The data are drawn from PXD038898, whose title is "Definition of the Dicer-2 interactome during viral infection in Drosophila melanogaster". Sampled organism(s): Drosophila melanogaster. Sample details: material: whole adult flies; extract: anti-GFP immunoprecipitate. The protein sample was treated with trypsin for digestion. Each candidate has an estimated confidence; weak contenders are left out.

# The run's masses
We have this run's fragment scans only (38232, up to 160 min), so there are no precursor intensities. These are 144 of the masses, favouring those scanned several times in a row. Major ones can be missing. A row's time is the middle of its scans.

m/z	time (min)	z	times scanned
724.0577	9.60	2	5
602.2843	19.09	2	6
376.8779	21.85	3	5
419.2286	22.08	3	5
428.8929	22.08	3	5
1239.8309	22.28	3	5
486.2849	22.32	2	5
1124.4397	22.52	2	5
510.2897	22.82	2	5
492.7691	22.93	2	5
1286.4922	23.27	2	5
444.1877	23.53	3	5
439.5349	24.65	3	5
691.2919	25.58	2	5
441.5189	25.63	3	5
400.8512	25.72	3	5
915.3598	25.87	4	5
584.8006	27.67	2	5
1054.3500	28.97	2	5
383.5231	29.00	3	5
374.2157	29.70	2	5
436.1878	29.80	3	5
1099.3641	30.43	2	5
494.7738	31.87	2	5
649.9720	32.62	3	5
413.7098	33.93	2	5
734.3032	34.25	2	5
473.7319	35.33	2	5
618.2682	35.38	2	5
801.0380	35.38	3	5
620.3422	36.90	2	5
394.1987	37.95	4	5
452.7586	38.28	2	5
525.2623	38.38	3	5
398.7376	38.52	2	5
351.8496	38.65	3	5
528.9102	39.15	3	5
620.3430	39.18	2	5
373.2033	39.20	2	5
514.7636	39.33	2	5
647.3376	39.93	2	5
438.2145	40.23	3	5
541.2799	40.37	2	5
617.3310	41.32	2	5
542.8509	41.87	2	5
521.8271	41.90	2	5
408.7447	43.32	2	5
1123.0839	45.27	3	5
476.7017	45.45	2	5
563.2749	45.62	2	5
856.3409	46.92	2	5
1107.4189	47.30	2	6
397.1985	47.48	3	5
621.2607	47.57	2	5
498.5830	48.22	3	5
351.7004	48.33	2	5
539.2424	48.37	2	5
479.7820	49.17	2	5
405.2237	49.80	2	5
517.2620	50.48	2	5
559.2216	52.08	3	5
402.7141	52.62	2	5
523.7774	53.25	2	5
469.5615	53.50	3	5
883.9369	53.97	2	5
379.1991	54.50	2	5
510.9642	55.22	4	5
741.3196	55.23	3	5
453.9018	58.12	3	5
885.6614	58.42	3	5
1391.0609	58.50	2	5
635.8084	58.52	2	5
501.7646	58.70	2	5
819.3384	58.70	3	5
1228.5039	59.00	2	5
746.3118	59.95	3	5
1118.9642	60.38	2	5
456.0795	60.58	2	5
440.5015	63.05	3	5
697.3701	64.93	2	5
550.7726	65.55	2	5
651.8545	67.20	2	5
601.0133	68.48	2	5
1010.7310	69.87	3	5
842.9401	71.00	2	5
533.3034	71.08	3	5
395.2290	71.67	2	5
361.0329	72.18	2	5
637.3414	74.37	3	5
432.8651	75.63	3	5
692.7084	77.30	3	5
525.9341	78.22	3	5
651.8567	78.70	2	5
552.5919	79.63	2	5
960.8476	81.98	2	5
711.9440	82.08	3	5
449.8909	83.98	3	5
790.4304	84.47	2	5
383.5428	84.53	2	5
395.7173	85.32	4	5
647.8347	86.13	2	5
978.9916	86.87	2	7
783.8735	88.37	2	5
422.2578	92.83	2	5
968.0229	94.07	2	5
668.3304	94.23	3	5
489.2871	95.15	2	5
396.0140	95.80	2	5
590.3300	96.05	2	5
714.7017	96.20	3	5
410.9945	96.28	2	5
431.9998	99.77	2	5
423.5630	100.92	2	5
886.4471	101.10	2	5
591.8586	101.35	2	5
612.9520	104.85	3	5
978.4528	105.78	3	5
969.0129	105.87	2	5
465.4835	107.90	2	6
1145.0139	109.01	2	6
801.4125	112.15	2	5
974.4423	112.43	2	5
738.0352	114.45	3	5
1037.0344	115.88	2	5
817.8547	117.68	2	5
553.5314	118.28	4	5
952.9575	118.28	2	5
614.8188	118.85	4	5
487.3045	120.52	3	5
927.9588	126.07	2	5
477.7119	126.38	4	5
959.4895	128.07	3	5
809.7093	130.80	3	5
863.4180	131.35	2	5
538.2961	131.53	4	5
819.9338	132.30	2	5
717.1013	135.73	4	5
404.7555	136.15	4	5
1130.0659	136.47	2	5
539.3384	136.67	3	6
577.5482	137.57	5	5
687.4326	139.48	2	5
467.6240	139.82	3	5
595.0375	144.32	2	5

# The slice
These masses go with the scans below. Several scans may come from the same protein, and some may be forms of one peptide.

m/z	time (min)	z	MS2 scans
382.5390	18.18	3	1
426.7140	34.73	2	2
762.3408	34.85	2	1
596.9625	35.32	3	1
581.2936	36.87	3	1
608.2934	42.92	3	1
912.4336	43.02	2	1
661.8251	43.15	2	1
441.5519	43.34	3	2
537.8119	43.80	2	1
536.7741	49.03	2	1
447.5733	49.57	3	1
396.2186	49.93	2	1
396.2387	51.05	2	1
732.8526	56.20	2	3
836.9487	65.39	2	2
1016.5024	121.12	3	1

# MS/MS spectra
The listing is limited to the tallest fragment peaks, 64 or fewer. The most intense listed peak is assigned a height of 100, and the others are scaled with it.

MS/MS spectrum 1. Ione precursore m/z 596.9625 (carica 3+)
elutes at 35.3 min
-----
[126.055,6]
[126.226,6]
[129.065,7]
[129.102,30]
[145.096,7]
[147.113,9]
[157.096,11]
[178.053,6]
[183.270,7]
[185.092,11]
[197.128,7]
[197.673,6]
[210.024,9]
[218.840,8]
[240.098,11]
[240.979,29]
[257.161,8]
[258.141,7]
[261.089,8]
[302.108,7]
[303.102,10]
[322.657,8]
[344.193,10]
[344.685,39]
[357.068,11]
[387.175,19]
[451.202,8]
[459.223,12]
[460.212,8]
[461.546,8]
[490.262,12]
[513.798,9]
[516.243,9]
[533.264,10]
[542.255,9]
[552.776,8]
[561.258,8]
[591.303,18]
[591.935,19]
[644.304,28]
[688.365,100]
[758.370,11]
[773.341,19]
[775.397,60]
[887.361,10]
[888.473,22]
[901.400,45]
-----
Assignment: KSGADGQEQLSPTSQQK
Confidence: near certain, 99%
Source protein: Protein 4.1 homolog (cora, Q9V8R9)
Fragment assignments: y6 (688.37), y7 (775.40), b9 (901.40), y6(2+) (344.69), y1-18 (129.10), b7 (644.30), y8 (888.47), b8(2+) (387.18), b8 (773.34), y5 (591.30), y4 (490.26), b5 (459.22), int SP (185.09), int SP-28 (157.10), y7-17 (758.37), b4 (344.19), b6 (516.24), y1 (147.11), b11-18(2+) (542.26), b9(2+) (451.20), y2-18 (257.16), b7(2+) (322.66), int GA (129.07), y2-17 (258.14)

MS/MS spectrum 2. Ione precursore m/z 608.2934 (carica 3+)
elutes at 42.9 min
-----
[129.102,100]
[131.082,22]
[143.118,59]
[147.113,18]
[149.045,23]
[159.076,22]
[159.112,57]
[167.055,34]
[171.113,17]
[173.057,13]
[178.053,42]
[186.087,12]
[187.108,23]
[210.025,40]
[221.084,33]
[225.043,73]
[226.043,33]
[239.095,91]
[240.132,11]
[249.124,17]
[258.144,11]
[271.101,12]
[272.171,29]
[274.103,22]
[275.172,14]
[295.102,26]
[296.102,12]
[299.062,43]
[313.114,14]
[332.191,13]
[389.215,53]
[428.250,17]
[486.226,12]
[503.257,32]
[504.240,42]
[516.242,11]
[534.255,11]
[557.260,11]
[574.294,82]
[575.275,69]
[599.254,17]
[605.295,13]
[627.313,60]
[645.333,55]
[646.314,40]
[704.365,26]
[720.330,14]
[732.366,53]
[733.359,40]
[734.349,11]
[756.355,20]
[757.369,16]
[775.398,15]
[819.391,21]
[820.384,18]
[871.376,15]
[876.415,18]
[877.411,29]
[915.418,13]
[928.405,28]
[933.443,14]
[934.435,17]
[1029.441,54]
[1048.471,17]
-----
Assignment: AVKEFEAN(+0.98)GGSSAANGGGAK
Confidence: likely, 75%
Lower-ranked matches: AVKEFEANGGSSAANGGGAK as its M+1 isotope [long shot, 10%]
The extra dalton could be deamidation or an isotope peak.
Source protein: High mobility group protein D (HmgD, Q05783)
Fragment assignments, taking the likeliest candidate: y1-18 (129.10), y7 (574.29), a2 (143.12), y8 (645.33), y5 (389.22), y9 (732.37), y6 (503.26), b6 (704.37), y10 (819.39), y1 (147.11), y11 (876.42), b2 (171.11), y13 (1048.47), b4 (428.25), b7 (775.40), y3 (275.17), y12 (933.44), y4 (332.19), y12-18 (915.42), y6-17 (486.23), int GGA (186.09), int KEFE (534.26), y3-17 (258.14), y7-17 (557.26)

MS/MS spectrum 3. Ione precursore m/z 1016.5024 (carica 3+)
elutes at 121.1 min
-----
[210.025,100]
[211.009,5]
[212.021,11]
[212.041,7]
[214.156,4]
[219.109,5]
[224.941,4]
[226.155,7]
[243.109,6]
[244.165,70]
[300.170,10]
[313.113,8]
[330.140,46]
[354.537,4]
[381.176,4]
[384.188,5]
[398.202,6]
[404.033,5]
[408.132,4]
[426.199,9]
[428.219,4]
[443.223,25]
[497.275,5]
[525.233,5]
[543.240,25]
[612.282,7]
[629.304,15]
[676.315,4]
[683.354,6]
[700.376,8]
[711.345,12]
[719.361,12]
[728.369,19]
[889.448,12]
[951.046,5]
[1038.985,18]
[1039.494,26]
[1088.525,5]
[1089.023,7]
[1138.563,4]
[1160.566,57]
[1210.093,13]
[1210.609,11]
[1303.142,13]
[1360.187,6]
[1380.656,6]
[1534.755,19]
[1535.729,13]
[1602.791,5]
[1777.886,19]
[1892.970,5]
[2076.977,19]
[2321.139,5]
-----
Assignment: SNQIWVPTGATDPATKEQQYISSSVDPK
Confidence: very likely, 90%
Source protein: Protein 4.1 homolog (cora, Q9V8R9)
Fragment assignments: y2 (244.17), y22(2+) (1160.57), b3 (330.14), b4 (443.22), int PTGATD (543.24), y16 (1777.89), b6 (728.37), b5 (629.30), y24(2+) (1303.14), y23(2+) (1210.09), y7 (719.36), b6-17 (711.35), y16(2+) (889.45), int IW (300.17), b4-17 (426.20), b3-17 (313.11), a6 (700.38), b5-17 (612.28), y2-18 (226.16), int NQ (243.11), y12 (1380.66), b11-17 (1138.56)

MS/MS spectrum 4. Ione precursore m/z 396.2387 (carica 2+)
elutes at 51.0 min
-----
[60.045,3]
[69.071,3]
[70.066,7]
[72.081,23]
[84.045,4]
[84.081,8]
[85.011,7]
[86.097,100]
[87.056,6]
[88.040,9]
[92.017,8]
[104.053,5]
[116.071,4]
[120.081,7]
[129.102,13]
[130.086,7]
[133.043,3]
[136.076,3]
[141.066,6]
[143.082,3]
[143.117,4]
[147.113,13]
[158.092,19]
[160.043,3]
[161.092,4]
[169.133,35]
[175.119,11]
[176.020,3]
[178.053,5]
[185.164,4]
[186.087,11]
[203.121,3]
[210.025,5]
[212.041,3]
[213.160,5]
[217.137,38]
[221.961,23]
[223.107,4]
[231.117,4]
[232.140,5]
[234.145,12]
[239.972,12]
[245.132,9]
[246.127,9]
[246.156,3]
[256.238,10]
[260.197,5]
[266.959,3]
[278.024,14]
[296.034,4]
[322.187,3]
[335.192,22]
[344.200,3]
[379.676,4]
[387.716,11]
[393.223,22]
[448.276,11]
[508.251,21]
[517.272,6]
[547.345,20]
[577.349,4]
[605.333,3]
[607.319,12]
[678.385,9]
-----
Assignment: IMVITSK
Confidence: near certain, 99%
Source protein: Protein 4.1 homolog (cora, Q9V8R9)
Fragment assignments: imm(L/I) (86.10), a2 (217.14), imm(V) (72.08), y3 (335.19), y5 (547.35), y1-18 (129.10), y1 (147.11), y2 (234.15), y4 (448.28), y6 (678.39), b2 (245.13), imm(K-17) (84.08), y1-17 (130.09), imm(M) (104.05), int VI (213.16), int MV (231.12), int VI-28 (185.16), imm(S) (60.05), int MV-28 (203.12), b3 (344.20)

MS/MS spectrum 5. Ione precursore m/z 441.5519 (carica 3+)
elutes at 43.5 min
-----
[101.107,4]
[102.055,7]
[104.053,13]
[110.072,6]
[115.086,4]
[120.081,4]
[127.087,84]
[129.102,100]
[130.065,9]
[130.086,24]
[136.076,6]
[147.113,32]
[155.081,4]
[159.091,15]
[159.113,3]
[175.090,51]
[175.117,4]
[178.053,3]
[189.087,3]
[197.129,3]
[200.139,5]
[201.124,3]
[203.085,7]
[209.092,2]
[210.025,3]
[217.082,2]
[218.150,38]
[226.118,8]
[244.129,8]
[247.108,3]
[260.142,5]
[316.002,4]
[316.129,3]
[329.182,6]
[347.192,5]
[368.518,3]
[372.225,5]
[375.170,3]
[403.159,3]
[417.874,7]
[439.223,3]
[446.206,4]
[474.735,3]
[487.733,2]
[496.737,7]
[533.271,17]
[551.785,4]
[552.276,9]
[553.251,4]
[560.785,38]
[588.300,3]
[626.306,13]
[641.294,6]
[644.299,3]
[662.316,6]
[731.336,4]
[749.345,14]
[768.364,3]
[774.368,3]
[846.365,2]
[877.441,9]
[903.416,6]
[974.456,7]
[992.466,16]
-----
Assignment: AMKDKSEWEAK
Confidence: near certain, 99%
Source protein: High mobility group protein D (HmgD, Q05783)
Fragment assignments: y1-18 (129.10), a2 (175.09), y9(2+) (560.79), y2 (218.15), y1 (147.11), y1-17 (130.09), y4 (533.27), y8 (992.47), imm(W) (159.09), y6 (749.35), imm(M) (104.05), y10(2+) (626.31), y9-17(2+) (552.28), y7 (877.44), int KD (244.13), y10(3+) (417.87), y8(2+) (496.74), b2 (203.09), imm(E) (102.06), y8-18 (974.46), y3-18 (329.18), y5 (662.32), y3 (347.19), int KDK (372.23), int MK (260.14), y2-18 (200.14), y9-18(2+) (551.79), imm(K) (101.11), y6-18 (731.34), b9(2+) (553.25), b4 (446.21), y7(2+) (439.22), int MKD (375.17), int SEW (403.16), int EW (316.13), y2-17 (201.12), int SE-28 (189.09), int SE (217.08), y8-18(2+) (487.73)

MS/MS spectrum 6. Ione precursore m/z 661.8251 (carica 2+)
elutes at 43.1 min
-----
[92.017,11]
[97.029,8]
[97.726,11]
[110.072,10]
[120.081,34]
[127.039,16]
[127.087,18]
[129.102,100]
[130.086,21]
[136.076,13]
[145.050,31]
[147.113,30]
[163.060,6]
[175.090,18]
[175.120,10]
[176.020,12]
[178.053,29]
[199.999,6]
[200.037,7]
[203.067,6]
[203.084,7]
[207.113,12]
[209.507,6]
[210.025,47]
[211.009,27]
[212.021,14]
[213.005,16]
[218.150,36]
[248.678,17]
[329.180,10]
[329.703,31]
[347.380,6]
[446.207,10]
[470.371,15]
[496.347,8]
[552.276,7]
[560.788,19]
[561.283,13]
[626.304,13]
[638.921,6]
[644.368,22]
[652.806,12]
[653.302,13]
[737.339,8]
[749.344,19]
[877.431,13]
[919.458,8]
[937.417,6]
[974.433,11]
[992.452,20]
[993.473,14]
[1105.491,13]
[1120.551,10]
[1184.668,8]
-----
Same neutral mass as scan 5, at another charge and at about the same time. Recurring here: scan 5's b4, y1, y2, y6, y7, y8, y9(2+) and y10(2+).
Assignment: AMKDKSEWEAK
Confidence: near certain, 99%
Source protein: High mobility group protein D (HmgD, Q05783)
Fragment assignments: y1-18 (129.10), y2 (218.15), y1 (147.11), y1-17 (130.09), y8 (992.45), y6 (749.34), y9(2+) (560.79), a2 (175.09), b9 (1105.49), y7 (877.43), y10(2+) (626.30), p-17(2+) (653.30), p-18(2+) (652.81), b4 (446.21), y3-18 (329.18), y9 (1120.55), b2 (203.08), y9-17(2+) (552.28)

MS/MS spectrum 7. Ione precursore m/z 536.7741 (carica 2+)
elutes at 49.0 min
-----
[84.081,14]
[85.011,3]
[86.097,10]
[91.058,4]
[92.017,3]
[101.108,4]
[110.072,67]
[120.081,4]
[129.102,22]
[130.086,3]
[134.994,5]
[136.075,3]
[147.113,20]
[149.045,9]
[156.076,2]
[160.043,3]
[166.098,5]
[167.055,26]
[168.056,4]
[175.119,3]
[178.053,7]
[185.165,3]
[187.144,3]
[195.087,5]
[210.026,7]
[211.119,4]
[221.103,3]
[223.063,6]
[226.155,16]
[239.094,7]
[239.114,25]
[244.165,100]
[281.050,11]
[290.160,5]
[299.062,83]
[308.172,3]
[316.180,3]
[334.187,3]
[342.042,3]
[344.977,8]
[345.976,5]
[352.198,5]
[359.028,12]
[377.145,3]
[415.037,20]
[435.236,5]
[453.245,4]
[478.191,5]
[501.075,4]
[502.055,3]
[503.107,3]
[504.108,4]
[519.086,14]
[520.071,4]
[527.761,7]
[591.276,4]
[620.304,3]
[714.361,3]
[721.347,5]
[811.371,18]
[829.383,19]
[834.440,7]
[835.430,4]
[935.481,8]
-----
Assignment: HTITFNDPK
Confidence: near certain, 99%
Source protein: Protein 4.1 homolog (cora, Q9V8R9)
Fragment assignments: y2 (244.17), imm(H) (110.07), b2 (239.11), y1-18 (129.10), y1 (147.11), b7 (829.38), b7-18 (811.37), y2-18 (226.16), imm(K-17) (84.08), imm(L/I) (86.10), y8 (935.48), y7 (834.44), int TFND (478.19), b3 (352.20), y6 (721.35), b4-18 (435.24), a2 (211.12), imm(K) (101.11), b4 (453.25), imm(F) (120.08), int FND (377.15), b3-18 (334.19), y1-17 (130.09), b2-18 (221.10), y5 (620.30), b6 (714.36)

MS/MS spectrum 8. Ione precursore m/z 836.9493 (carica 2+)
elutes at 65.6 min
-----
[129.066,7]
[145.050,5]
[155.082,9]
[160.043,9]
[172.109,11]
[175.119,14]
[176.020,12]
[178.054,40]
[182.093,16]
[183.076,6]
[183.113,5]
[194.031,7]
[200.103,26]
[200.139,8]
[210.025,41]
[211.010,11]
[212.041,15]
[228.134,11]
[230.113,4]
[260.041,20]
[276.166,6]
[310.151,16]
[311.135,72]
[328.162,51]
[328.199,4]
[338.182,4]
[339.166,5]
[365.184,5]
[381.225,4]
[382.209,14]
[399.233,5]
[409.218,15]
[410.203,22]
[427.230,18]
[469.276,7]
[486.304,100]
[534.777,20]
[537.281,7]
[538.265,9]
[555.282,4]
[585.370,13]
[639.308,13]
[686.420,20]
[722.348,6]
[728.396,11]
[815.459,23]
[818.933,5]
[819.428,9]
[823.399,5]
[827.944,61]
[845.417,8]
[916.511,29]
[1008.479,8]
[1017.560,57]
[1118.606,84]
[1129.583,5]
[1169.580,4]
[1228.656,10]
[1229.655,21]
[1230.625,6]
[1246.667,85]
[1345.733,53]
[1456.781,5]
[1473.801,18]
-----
Assignment: QAQVQTTTETVPITR
Confidence: near certain, 99%
Source protein: Protein 4.1 homolog (cora, Q9V8R9)
Fragment assignments: y4 (486.30), y11 (1246.67), y10 (1118.61), b3-17 (311.14), p-18(2+) (827.94), y9 (1017.56), y12 (1345.73), b3 (328.16), y8 (916.51), b2 (200.10), y7 (815.46), b4-17 (410.20), y6 (686.42), b4 (427.23), y13 (1473.80), b2-18 (182.09), b3-18 (310.15), b4-18 (409.22), y1 (175.12), y5 (585.37), b6-17 (639.31), int QV (228.13), a2 (172.11), y13-18(2+) (728.40), y11-18 (1228.66), b5-17 (538.27), int QV-28 (200.14), y4-17 (469.28), b5-18 (537.28), b2-17 (183.08), y2 (276.17), y7-18(2+) (399.23), b11-18 (1169.58), int QT (230.11)

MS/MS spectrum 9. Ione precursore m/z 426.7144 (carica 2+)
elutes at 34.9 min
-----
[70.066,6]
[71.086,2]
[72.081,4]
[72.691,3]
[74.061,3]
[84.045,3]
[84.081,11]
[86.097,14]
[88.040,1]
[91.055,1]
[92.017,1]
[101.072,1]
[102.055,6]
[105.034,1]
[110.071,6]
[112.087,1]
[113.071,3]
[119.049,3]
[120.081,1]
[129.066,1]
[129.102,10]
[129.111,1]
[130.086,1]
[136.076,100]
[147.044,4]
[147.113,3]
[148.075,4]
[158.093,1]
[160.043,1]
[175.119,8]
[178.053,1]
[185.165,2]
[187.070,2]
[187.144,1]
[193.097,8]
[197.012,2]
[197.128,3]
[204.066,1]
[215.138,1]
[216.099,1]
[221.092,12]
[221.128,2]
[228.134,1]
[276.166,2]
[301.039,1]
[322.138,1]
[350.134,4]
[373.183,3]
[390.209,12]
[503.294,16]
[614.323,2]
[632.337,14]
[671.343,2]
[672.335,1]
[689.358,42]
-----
Assignment: YGEINTR
Confidence: near certain, 99%
Source protein: Protein 4.1 homolog (cora, Q9V8R9)
Fragment assignments: imm(Y) (136.08), y6 (689.36), y4 (503.29), y5 (632.34), imm(L/I) (86.10), b2 (221.09), y3 (390.21), a2 (193.10), y1 (175.12), imm(E) (102.06), b3 (350.13), imm(E-18) (84.05), imm(T) (74.06), y3-17 (373.18), y2 (276.17), int GE (187.07), y6-18 (671.34), y5-18 (614.32), imm(R-17) (112.09), y1-17 (158.09), y6-17 (672.34), int NT (216.10), int IN (228.13), a3 (322.14)

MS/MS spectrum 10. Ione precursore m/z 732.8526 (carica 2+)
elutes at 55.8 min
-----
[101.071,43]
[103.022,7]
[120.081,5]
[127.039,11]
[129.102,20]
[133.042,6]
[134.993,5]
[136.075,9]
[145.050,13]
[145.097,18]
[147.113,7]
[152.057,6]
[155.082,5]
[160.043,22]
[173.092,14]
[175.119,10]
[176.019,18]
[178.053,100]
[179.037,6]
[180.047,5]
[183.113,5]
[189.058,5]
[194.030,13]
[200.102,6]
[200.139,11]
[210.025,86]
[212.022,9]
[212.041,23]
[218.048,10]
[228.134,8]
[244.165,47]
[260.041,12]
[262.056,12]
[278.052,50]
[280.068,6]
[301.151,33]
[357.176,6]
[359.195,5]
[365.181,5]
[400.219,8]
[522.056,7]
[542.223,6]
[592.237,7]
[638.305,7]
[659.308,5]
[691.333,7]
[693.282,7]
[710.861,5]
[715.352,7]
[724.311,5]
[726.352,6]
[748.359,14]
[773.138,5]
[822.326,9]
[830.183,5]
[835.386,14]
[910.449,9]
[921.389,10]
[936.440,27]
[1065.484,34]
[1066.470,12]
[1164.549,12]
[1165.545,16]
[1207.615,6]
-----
Assignment: TAQVETSGGQFDPK
Confidence: near certain, 99%
Source protein: Protein 4.1 homolog (cora, Q9V8R9)
Fragment assignments: y2 (244.17), imm(Q) (101.07), y10 (1065.48), b3 (301.15), y9 (936.44), y1-18 (129.10), a2 (145.10), y11 iso1 (1165.55), y7 (748.36), b2 (173.09), y8 (835.39), y11 (1164.55), b4 (400.22), y12-17(2+) (638.31), y1 (147.11), y6 (691.33), int QVE (357.18), imm(F) (120.08), y3 (359.20), b2-18 (155.08)

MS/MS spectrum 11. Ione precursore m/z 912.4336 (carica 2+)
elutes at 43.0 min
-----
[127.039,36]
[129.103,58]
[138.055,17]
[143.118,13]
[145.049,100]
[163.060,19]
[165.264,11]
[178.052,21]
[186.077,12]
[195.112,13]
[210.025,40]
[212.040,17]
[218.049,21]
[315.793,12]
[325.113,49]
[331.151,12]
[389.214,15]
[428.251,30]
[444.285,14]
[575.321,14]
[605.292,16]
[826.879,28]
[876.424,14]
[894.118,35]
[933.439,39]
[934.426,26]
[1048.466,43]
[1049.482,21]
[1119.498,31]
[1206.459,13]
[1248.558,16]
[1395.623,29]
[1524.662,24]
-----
Assignment: AVKEFEAN(+0.98)GGSSAANGGGAK as its M+1 isotope
Confidence: likely, 75%
Lower-ranked matches: AVKEFEANGGSSAAN(+0.98)GGGAK as its M+1 isotope [long shot, 15%]
Source protein: High mobility group protein D (HmgD, Q05783)
Fragment assignments, taking the likeliest candidate: y1-18 (129.10), y13 (1048.47), y12 (933.44), y14 (1119.50), b4 (428.25), y16 (1395.62), y18(2+) (826.88), y17 (1524.66), y15 (1248.56), y5 (389.21), y11 (876.42), b5 (575.32), a2 (143.12)

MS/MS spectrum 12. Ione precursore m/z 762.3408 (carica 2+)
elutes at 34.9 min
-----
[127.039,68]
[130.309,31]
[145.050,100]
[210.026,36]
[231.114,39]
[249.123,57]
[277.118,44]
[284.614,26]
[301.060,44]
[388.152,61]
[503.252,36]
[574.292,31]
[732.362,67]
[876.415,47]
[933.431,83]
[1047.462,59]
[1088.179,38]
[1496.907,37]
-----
Assignment: EFEANGGSSAANGGGAK
Confidence: very likely, 90%
Source protein: High mobility group protein D (HmgD, Q05783)
Fragment assignments: y12 (933.43), y9 (732.36), b3-18 (388.15), y13 (1047.46), a2 (249.12), y11 (876.42), b2 (277.12), y6 (503.25), y7 (574.29)

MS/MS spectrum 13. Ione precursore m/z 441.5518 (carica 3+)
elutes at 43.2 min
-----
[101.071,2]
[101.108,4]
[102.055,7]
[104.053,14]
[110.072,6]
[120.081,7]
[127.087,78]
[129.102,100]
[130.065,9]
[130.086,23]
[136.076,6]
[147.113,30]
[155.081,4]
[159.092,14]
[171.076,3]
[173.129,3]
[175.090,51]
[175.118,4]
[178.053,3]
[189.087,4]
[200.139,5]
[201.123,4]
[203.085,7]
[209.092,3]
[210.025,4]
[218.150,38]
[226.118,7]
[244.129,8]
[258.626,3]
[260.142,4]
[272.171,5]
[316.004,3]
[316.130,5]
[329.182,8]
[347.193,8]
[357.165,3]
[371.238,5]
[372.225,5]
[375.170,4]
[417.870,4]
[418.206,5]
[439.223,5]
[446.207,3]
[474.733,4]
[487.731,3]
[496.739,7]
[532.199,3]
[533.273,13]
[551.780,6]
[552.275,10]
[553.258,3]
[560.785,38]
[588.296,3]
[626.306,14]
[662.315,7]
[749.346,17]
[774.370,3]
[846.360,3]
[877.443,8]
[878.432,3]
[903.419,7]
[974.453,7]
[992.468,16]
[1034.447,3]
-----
Same precursor as scan 5 and at about the same time. The peaks in common include scan 5's y6, y7, y7(2+), y8, y8(2+), y9(2+), y10(2+) and y10(3+).
Assignment: AMKDKSEWEAK
Confidence: near certain, 99%
Source protein: High mobility group protein D (HmgD, Q05783)
Fragment assignments: y1-18 (129.10), a2 (175.09), y2 (218.15), y9(2+) (560.79), y1 (147.11), y1-17 (130.09), y6 (749.35), y8 (992.47), imm(M) (104.05), imm(W) (159.09), y10(2+) (626.31), y4 (533.27), y9-17(2+) (552.28), y7 (877.44), y3-18 (329.18), int KD (244.13), y3 (347.19), y8(2+) (496.74), b2 (203.09), imm(E) (102.06), y8-18 (974.45), y5 (662.32), y9-18(2+) (551.78), y10(3+) iso1 (418.21), y7(2+) (439.22), int EW (316.13), y2-18 (200.14), int KDK (372.23), y10(3+) (417.87), imm(K) (101.11), y2-17 (201.12), int MK (260.14), int MKD (375.17), y8-18(2+) (487.73), y4-17(2+) (258.63), b9(2+) (553.26), b4 (446.21)

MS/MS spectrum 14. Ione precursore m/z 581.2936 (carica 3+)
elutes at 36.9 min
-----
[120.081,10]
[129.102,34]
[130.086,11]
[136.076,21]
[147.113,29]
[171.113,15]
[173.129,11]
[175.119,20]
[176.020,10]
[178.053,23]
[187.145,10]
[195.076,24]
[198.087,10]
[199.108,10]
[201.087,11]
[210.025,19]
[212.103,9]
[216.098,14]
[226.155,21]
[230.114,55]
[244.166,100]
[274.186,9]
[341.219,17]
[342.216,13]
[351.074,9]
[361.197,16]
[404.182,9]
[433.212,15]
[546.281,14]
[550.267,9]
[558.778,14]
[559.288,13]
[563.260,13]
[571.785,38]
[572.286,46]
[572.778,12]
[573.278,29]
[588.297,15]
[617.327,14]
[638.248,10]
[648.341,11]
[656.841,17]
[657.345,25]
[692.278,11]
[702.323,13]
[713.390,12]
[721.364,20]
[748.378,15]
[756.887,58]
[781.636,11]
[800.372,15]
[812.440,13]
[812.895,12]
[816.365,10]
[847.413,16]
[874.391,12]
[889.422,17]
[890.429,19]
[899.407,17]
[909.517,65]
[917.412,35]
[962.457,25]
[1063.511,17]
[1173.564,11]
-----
Assignment: TQAESTNTPVDRTPPK
Confidence: near certain, 99%
Source protein: Protein 4.1 homolog (cora, Q9V8R9)
Fragment assignments: y2 (244.17), y8 (909.52), y14(2+) (756.89), b2 (230.11), y1-18 (129.10), y1 (147.11), y12(2+) iso1 (657.35), y2-18 (226.16), y13(2+) (721.36), y12(2+) (656.84), y3 (341.22), y3(2+) (171.11), y14-17(2+) (748.38), y6 (713.39), y12-17(2+) (648.34), y1-17 (130.09), b2-18 (212.10)

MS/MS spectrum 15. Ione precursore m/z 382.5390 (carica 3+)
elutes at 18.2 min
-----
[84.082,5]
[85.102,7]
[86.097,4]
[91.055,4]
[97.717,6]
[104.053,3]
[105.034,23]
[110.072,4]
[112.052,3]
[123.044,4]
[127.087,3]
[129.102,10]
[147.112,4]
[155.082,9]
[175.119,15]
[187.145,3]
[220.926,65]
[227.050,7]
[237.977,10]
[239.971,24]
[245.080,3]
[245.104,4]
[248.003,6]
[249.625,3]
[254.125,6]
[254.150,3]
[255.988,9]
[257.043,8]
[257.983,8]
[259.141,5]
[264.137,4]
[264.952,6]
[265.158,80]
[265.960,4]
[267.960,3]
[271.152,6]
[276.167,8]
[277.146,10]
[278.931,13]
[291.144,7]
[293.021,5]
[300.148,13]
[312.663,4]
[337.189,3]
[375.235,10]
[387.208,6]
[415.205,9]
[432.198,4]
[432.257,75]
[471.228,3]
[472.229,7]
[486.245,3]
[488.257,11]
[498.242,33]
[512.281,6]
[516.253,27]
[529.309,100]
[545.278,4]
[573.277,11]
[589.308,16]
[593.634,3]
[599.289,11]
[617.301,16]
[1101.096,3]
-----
Assignment: NRGSTTPGVTR
Confidence: near certain, 99%
Source protein: Protein 4.1 homolog (cora, Q9V8R9)
Fragment assignments: y5 (529.31), y5(2+) (265.16), y4 (432.26), b5-18 (498.24), b5 (516.25), a6 (589.31), b6 (617.30), y1 (175.12), b6-18(2+) (300.15), a5 (488.26), b6-18 (599.29), y3 (375.24), b4 (415.21), int PG (155.08), y2 (276.17), b2 (271.15), y5-17 (512.28), a4 (387.21), b2-17 (254.13), y2-17 (259.14), int PG-28 (127.09), b10(2+) (486.25), b5-18(2+) (249.63), int PGV (254.15)

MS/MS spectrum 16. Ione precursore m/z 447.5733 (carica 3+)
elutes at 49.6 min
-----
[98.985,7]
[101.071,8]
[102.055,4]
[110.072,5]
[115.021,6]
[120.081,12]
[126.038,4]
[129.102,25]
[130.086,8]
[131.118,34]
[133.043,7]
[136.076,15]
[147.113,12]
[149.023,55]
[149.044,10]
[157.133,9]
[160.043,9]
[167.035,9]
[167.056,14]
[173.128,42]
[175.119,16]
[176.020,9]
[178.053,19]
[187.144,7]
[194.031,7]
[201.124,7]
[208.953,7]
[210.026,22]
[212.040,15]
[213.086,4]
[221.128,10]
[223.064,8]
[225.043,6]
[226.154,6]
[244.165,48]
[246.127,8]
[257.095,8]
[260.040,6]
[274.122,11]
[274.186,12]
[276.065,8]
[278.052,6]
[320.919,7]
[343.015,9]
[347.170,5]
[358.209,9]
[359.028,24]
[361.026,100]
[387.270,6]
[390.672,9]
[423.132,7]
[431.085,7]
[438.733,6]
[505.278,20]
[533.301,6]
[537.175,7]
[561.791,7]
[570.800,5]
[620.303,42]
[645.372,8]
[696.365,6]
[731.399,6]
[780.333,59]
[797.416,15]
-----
Assignment: TVETITYKTER
Confidence: very likely, 90%
Source protein: Protein 4.1 homolog (cora, Q9V8R9)
Fragment assignments: a2 (173.13), y1 (175.12), y6 (797.42), imm(Y) (136.08), b2 (201.12), y9-18(2+) (561.79), y4 (533.30), y5 (696.37), y9(2+) (570.80), imm(E) (102.06)
Further peaks fit a co-eluting peptide: LC(+57.02)DFNPK (2+, m/z 447.21): y1 (147.11), y2 (244.17), b2 (274.12), y3 (358.21), y4 (505.28), y5 (620.30), y6 (780.33)

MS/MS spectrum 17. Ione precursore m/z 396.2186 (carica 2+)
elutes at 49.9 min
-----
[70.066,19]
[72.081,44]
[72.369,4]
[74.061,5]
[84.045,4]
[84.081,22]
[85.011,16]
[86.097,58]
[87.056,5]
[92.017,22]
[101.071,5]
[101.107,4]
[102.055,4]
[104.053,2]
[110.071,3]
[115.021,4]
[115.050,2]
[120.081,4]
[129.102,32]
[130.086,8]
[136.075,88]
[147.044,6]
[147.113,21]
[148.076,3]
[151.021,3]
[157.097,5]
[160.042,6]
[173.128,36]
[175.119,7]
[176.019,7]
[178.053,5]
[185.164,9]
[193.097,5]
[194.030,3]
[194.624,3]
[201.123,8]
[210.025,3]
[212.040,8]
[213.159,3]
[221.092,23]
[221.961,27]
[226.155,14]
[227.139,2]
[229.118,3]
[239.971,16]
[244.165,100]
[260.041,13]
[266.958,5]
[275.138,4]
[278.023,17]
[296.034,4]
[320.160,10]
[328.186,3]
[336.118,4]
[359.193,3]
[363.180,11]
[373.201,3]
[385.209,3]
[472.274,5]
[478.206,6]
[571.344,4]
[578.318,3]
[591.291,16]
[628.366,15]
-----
Assignment: YGVIDPK
Confidence: near certain, 99%
Source protein: Protein 4.1 homolog (cora, Q9V8R9)
Fragment assignments: y2 (244.17), imm(Y) (136.08), imm(L/I) (86.10), imm(V) (72.08), y1-18 (129.10), b2 (221.09), imm(K-17) (84.08), y1 (147.11), imm(P) (70.07), y6 (628.37), y2-18 (226.16), b3 (320.16), int VI-28 (185.16), int ID-28 (201.12), y1-17 (130.09), a2 (193.10), int GV (157.10), y4 (472.27), imm(K) (101.11), y5 (571.34), y3 (359.19), int GVID (385.21), int ID (229.12), int VID (328.19), int VI (213.16), y2-17 (227.14)

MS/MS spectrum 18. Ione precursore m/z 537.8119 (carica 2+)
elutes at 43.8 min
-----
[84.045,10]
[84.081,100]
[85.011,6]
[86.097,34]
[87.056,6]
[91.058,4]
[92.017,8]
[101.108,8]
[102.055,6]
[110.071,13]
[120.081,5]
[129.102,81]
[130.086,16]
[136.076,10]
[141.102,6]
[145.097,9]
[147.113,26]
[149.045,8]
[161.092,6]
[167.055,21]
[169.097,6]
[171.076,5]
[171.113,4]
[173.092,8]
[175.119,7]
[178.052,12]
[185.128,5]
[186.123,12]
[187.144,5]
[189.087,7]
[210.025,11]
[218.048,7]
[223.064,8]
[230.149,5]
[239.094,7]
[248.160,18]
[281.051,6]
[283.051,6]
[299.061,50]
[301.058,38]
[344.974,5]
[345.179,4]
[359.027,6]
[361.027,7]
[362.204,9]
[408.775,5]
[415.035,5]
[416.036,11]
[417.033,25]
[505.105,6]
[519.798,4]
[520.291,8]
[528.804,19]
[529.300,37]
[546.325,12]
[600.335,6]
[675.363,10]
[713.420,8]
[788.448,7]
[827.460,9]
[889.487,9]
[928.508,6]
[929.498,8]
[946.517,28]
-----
Assignment: KGTLEALNTK
Confidence: near certain, 99%
Source protein: Protein 4.1 homolog (cora, Q9V8R9)
Fragment assignments: imm(K-17) (84.08), y1-18 (129.10), b5 (529.30), imm(L/I) (86.10), y9 (946.52), y1 (147.11), p-18(2+) (528.80), y2 (248.16), y1-17 (130.09), b2 (186.12), y5 (546.33), y6 (675.36), imm(E-18) (84.05), y8 (889.49), b8 (827.46), y3 (362.20), b7 (713.42), a1 (101.11), y9-17 (929.50), y7 (788.45), b2-17 (169.10), b6 (600.34), b9 (928.51), imm(N) (87.06), imm(E) (102.06), y2-18 (230.15), y3-17 (345.18)

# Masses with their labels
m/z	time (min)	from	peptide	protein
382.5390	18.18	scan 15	NRGSTTPGVTR	cora
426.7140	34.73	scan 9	YGEINTR	cora
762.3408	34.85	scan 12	EFEANGGSSAANGGGAK	HmgD
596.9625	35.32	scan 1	KSGADGQEQLSPTSQQK	cora
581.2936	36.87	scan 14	TQAESTNTPVDRTPPK	cora
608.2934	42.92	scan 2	AVKEFEAN(+0.98)GGSSAANGGGAK (uncertain)	HmgD
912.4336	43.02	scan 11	AVKEFEAN(+0.98)GGSSAANGGGAK as its M+1 isotope (uncertain)	HmgD
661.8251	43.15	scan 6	AMKDKSEWEAK	HmgD
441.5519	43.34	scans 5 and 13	AMKDKSEWEAK	HmgD
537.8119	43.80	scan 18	KGTLEALNTK	cora
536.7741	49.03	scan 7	HTITFNDPK	cora
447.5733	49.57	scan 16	TVETITYKTER	cora
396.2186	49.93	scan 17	YGVIDPK	cora
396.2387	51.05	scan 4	IMVITSK	cora
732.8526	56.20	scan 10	TAQVETSGGQFDPK	cora
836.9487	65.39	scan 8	QAQVQTTTETVPITR	cora
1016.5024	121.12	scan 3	SNQIWVPTGATDPATKEQQYISSSVDPK	cora

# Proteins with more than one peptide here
- Scans 1, 3, 4, 7, 8, 9, 10, 14, 15, 16, 17 and 18: 12 peptides of Protein 4.1 homolog (cora, Q9V8R9). These scans cover residues 337-352, 543-553, 587-603, 784-790, 823-839, 930-936, 1016-1029, 1045-1053, 1126-1153, 1365-1379 and 1635-1645 of its 1698 residues.
- Scans 2, 5, 6, 11, 12 and 13: 3 peptides of High mobility group protein D (HmgD, Q05783). These scans cover residues 45-55 and 66-85 of its 112 residues.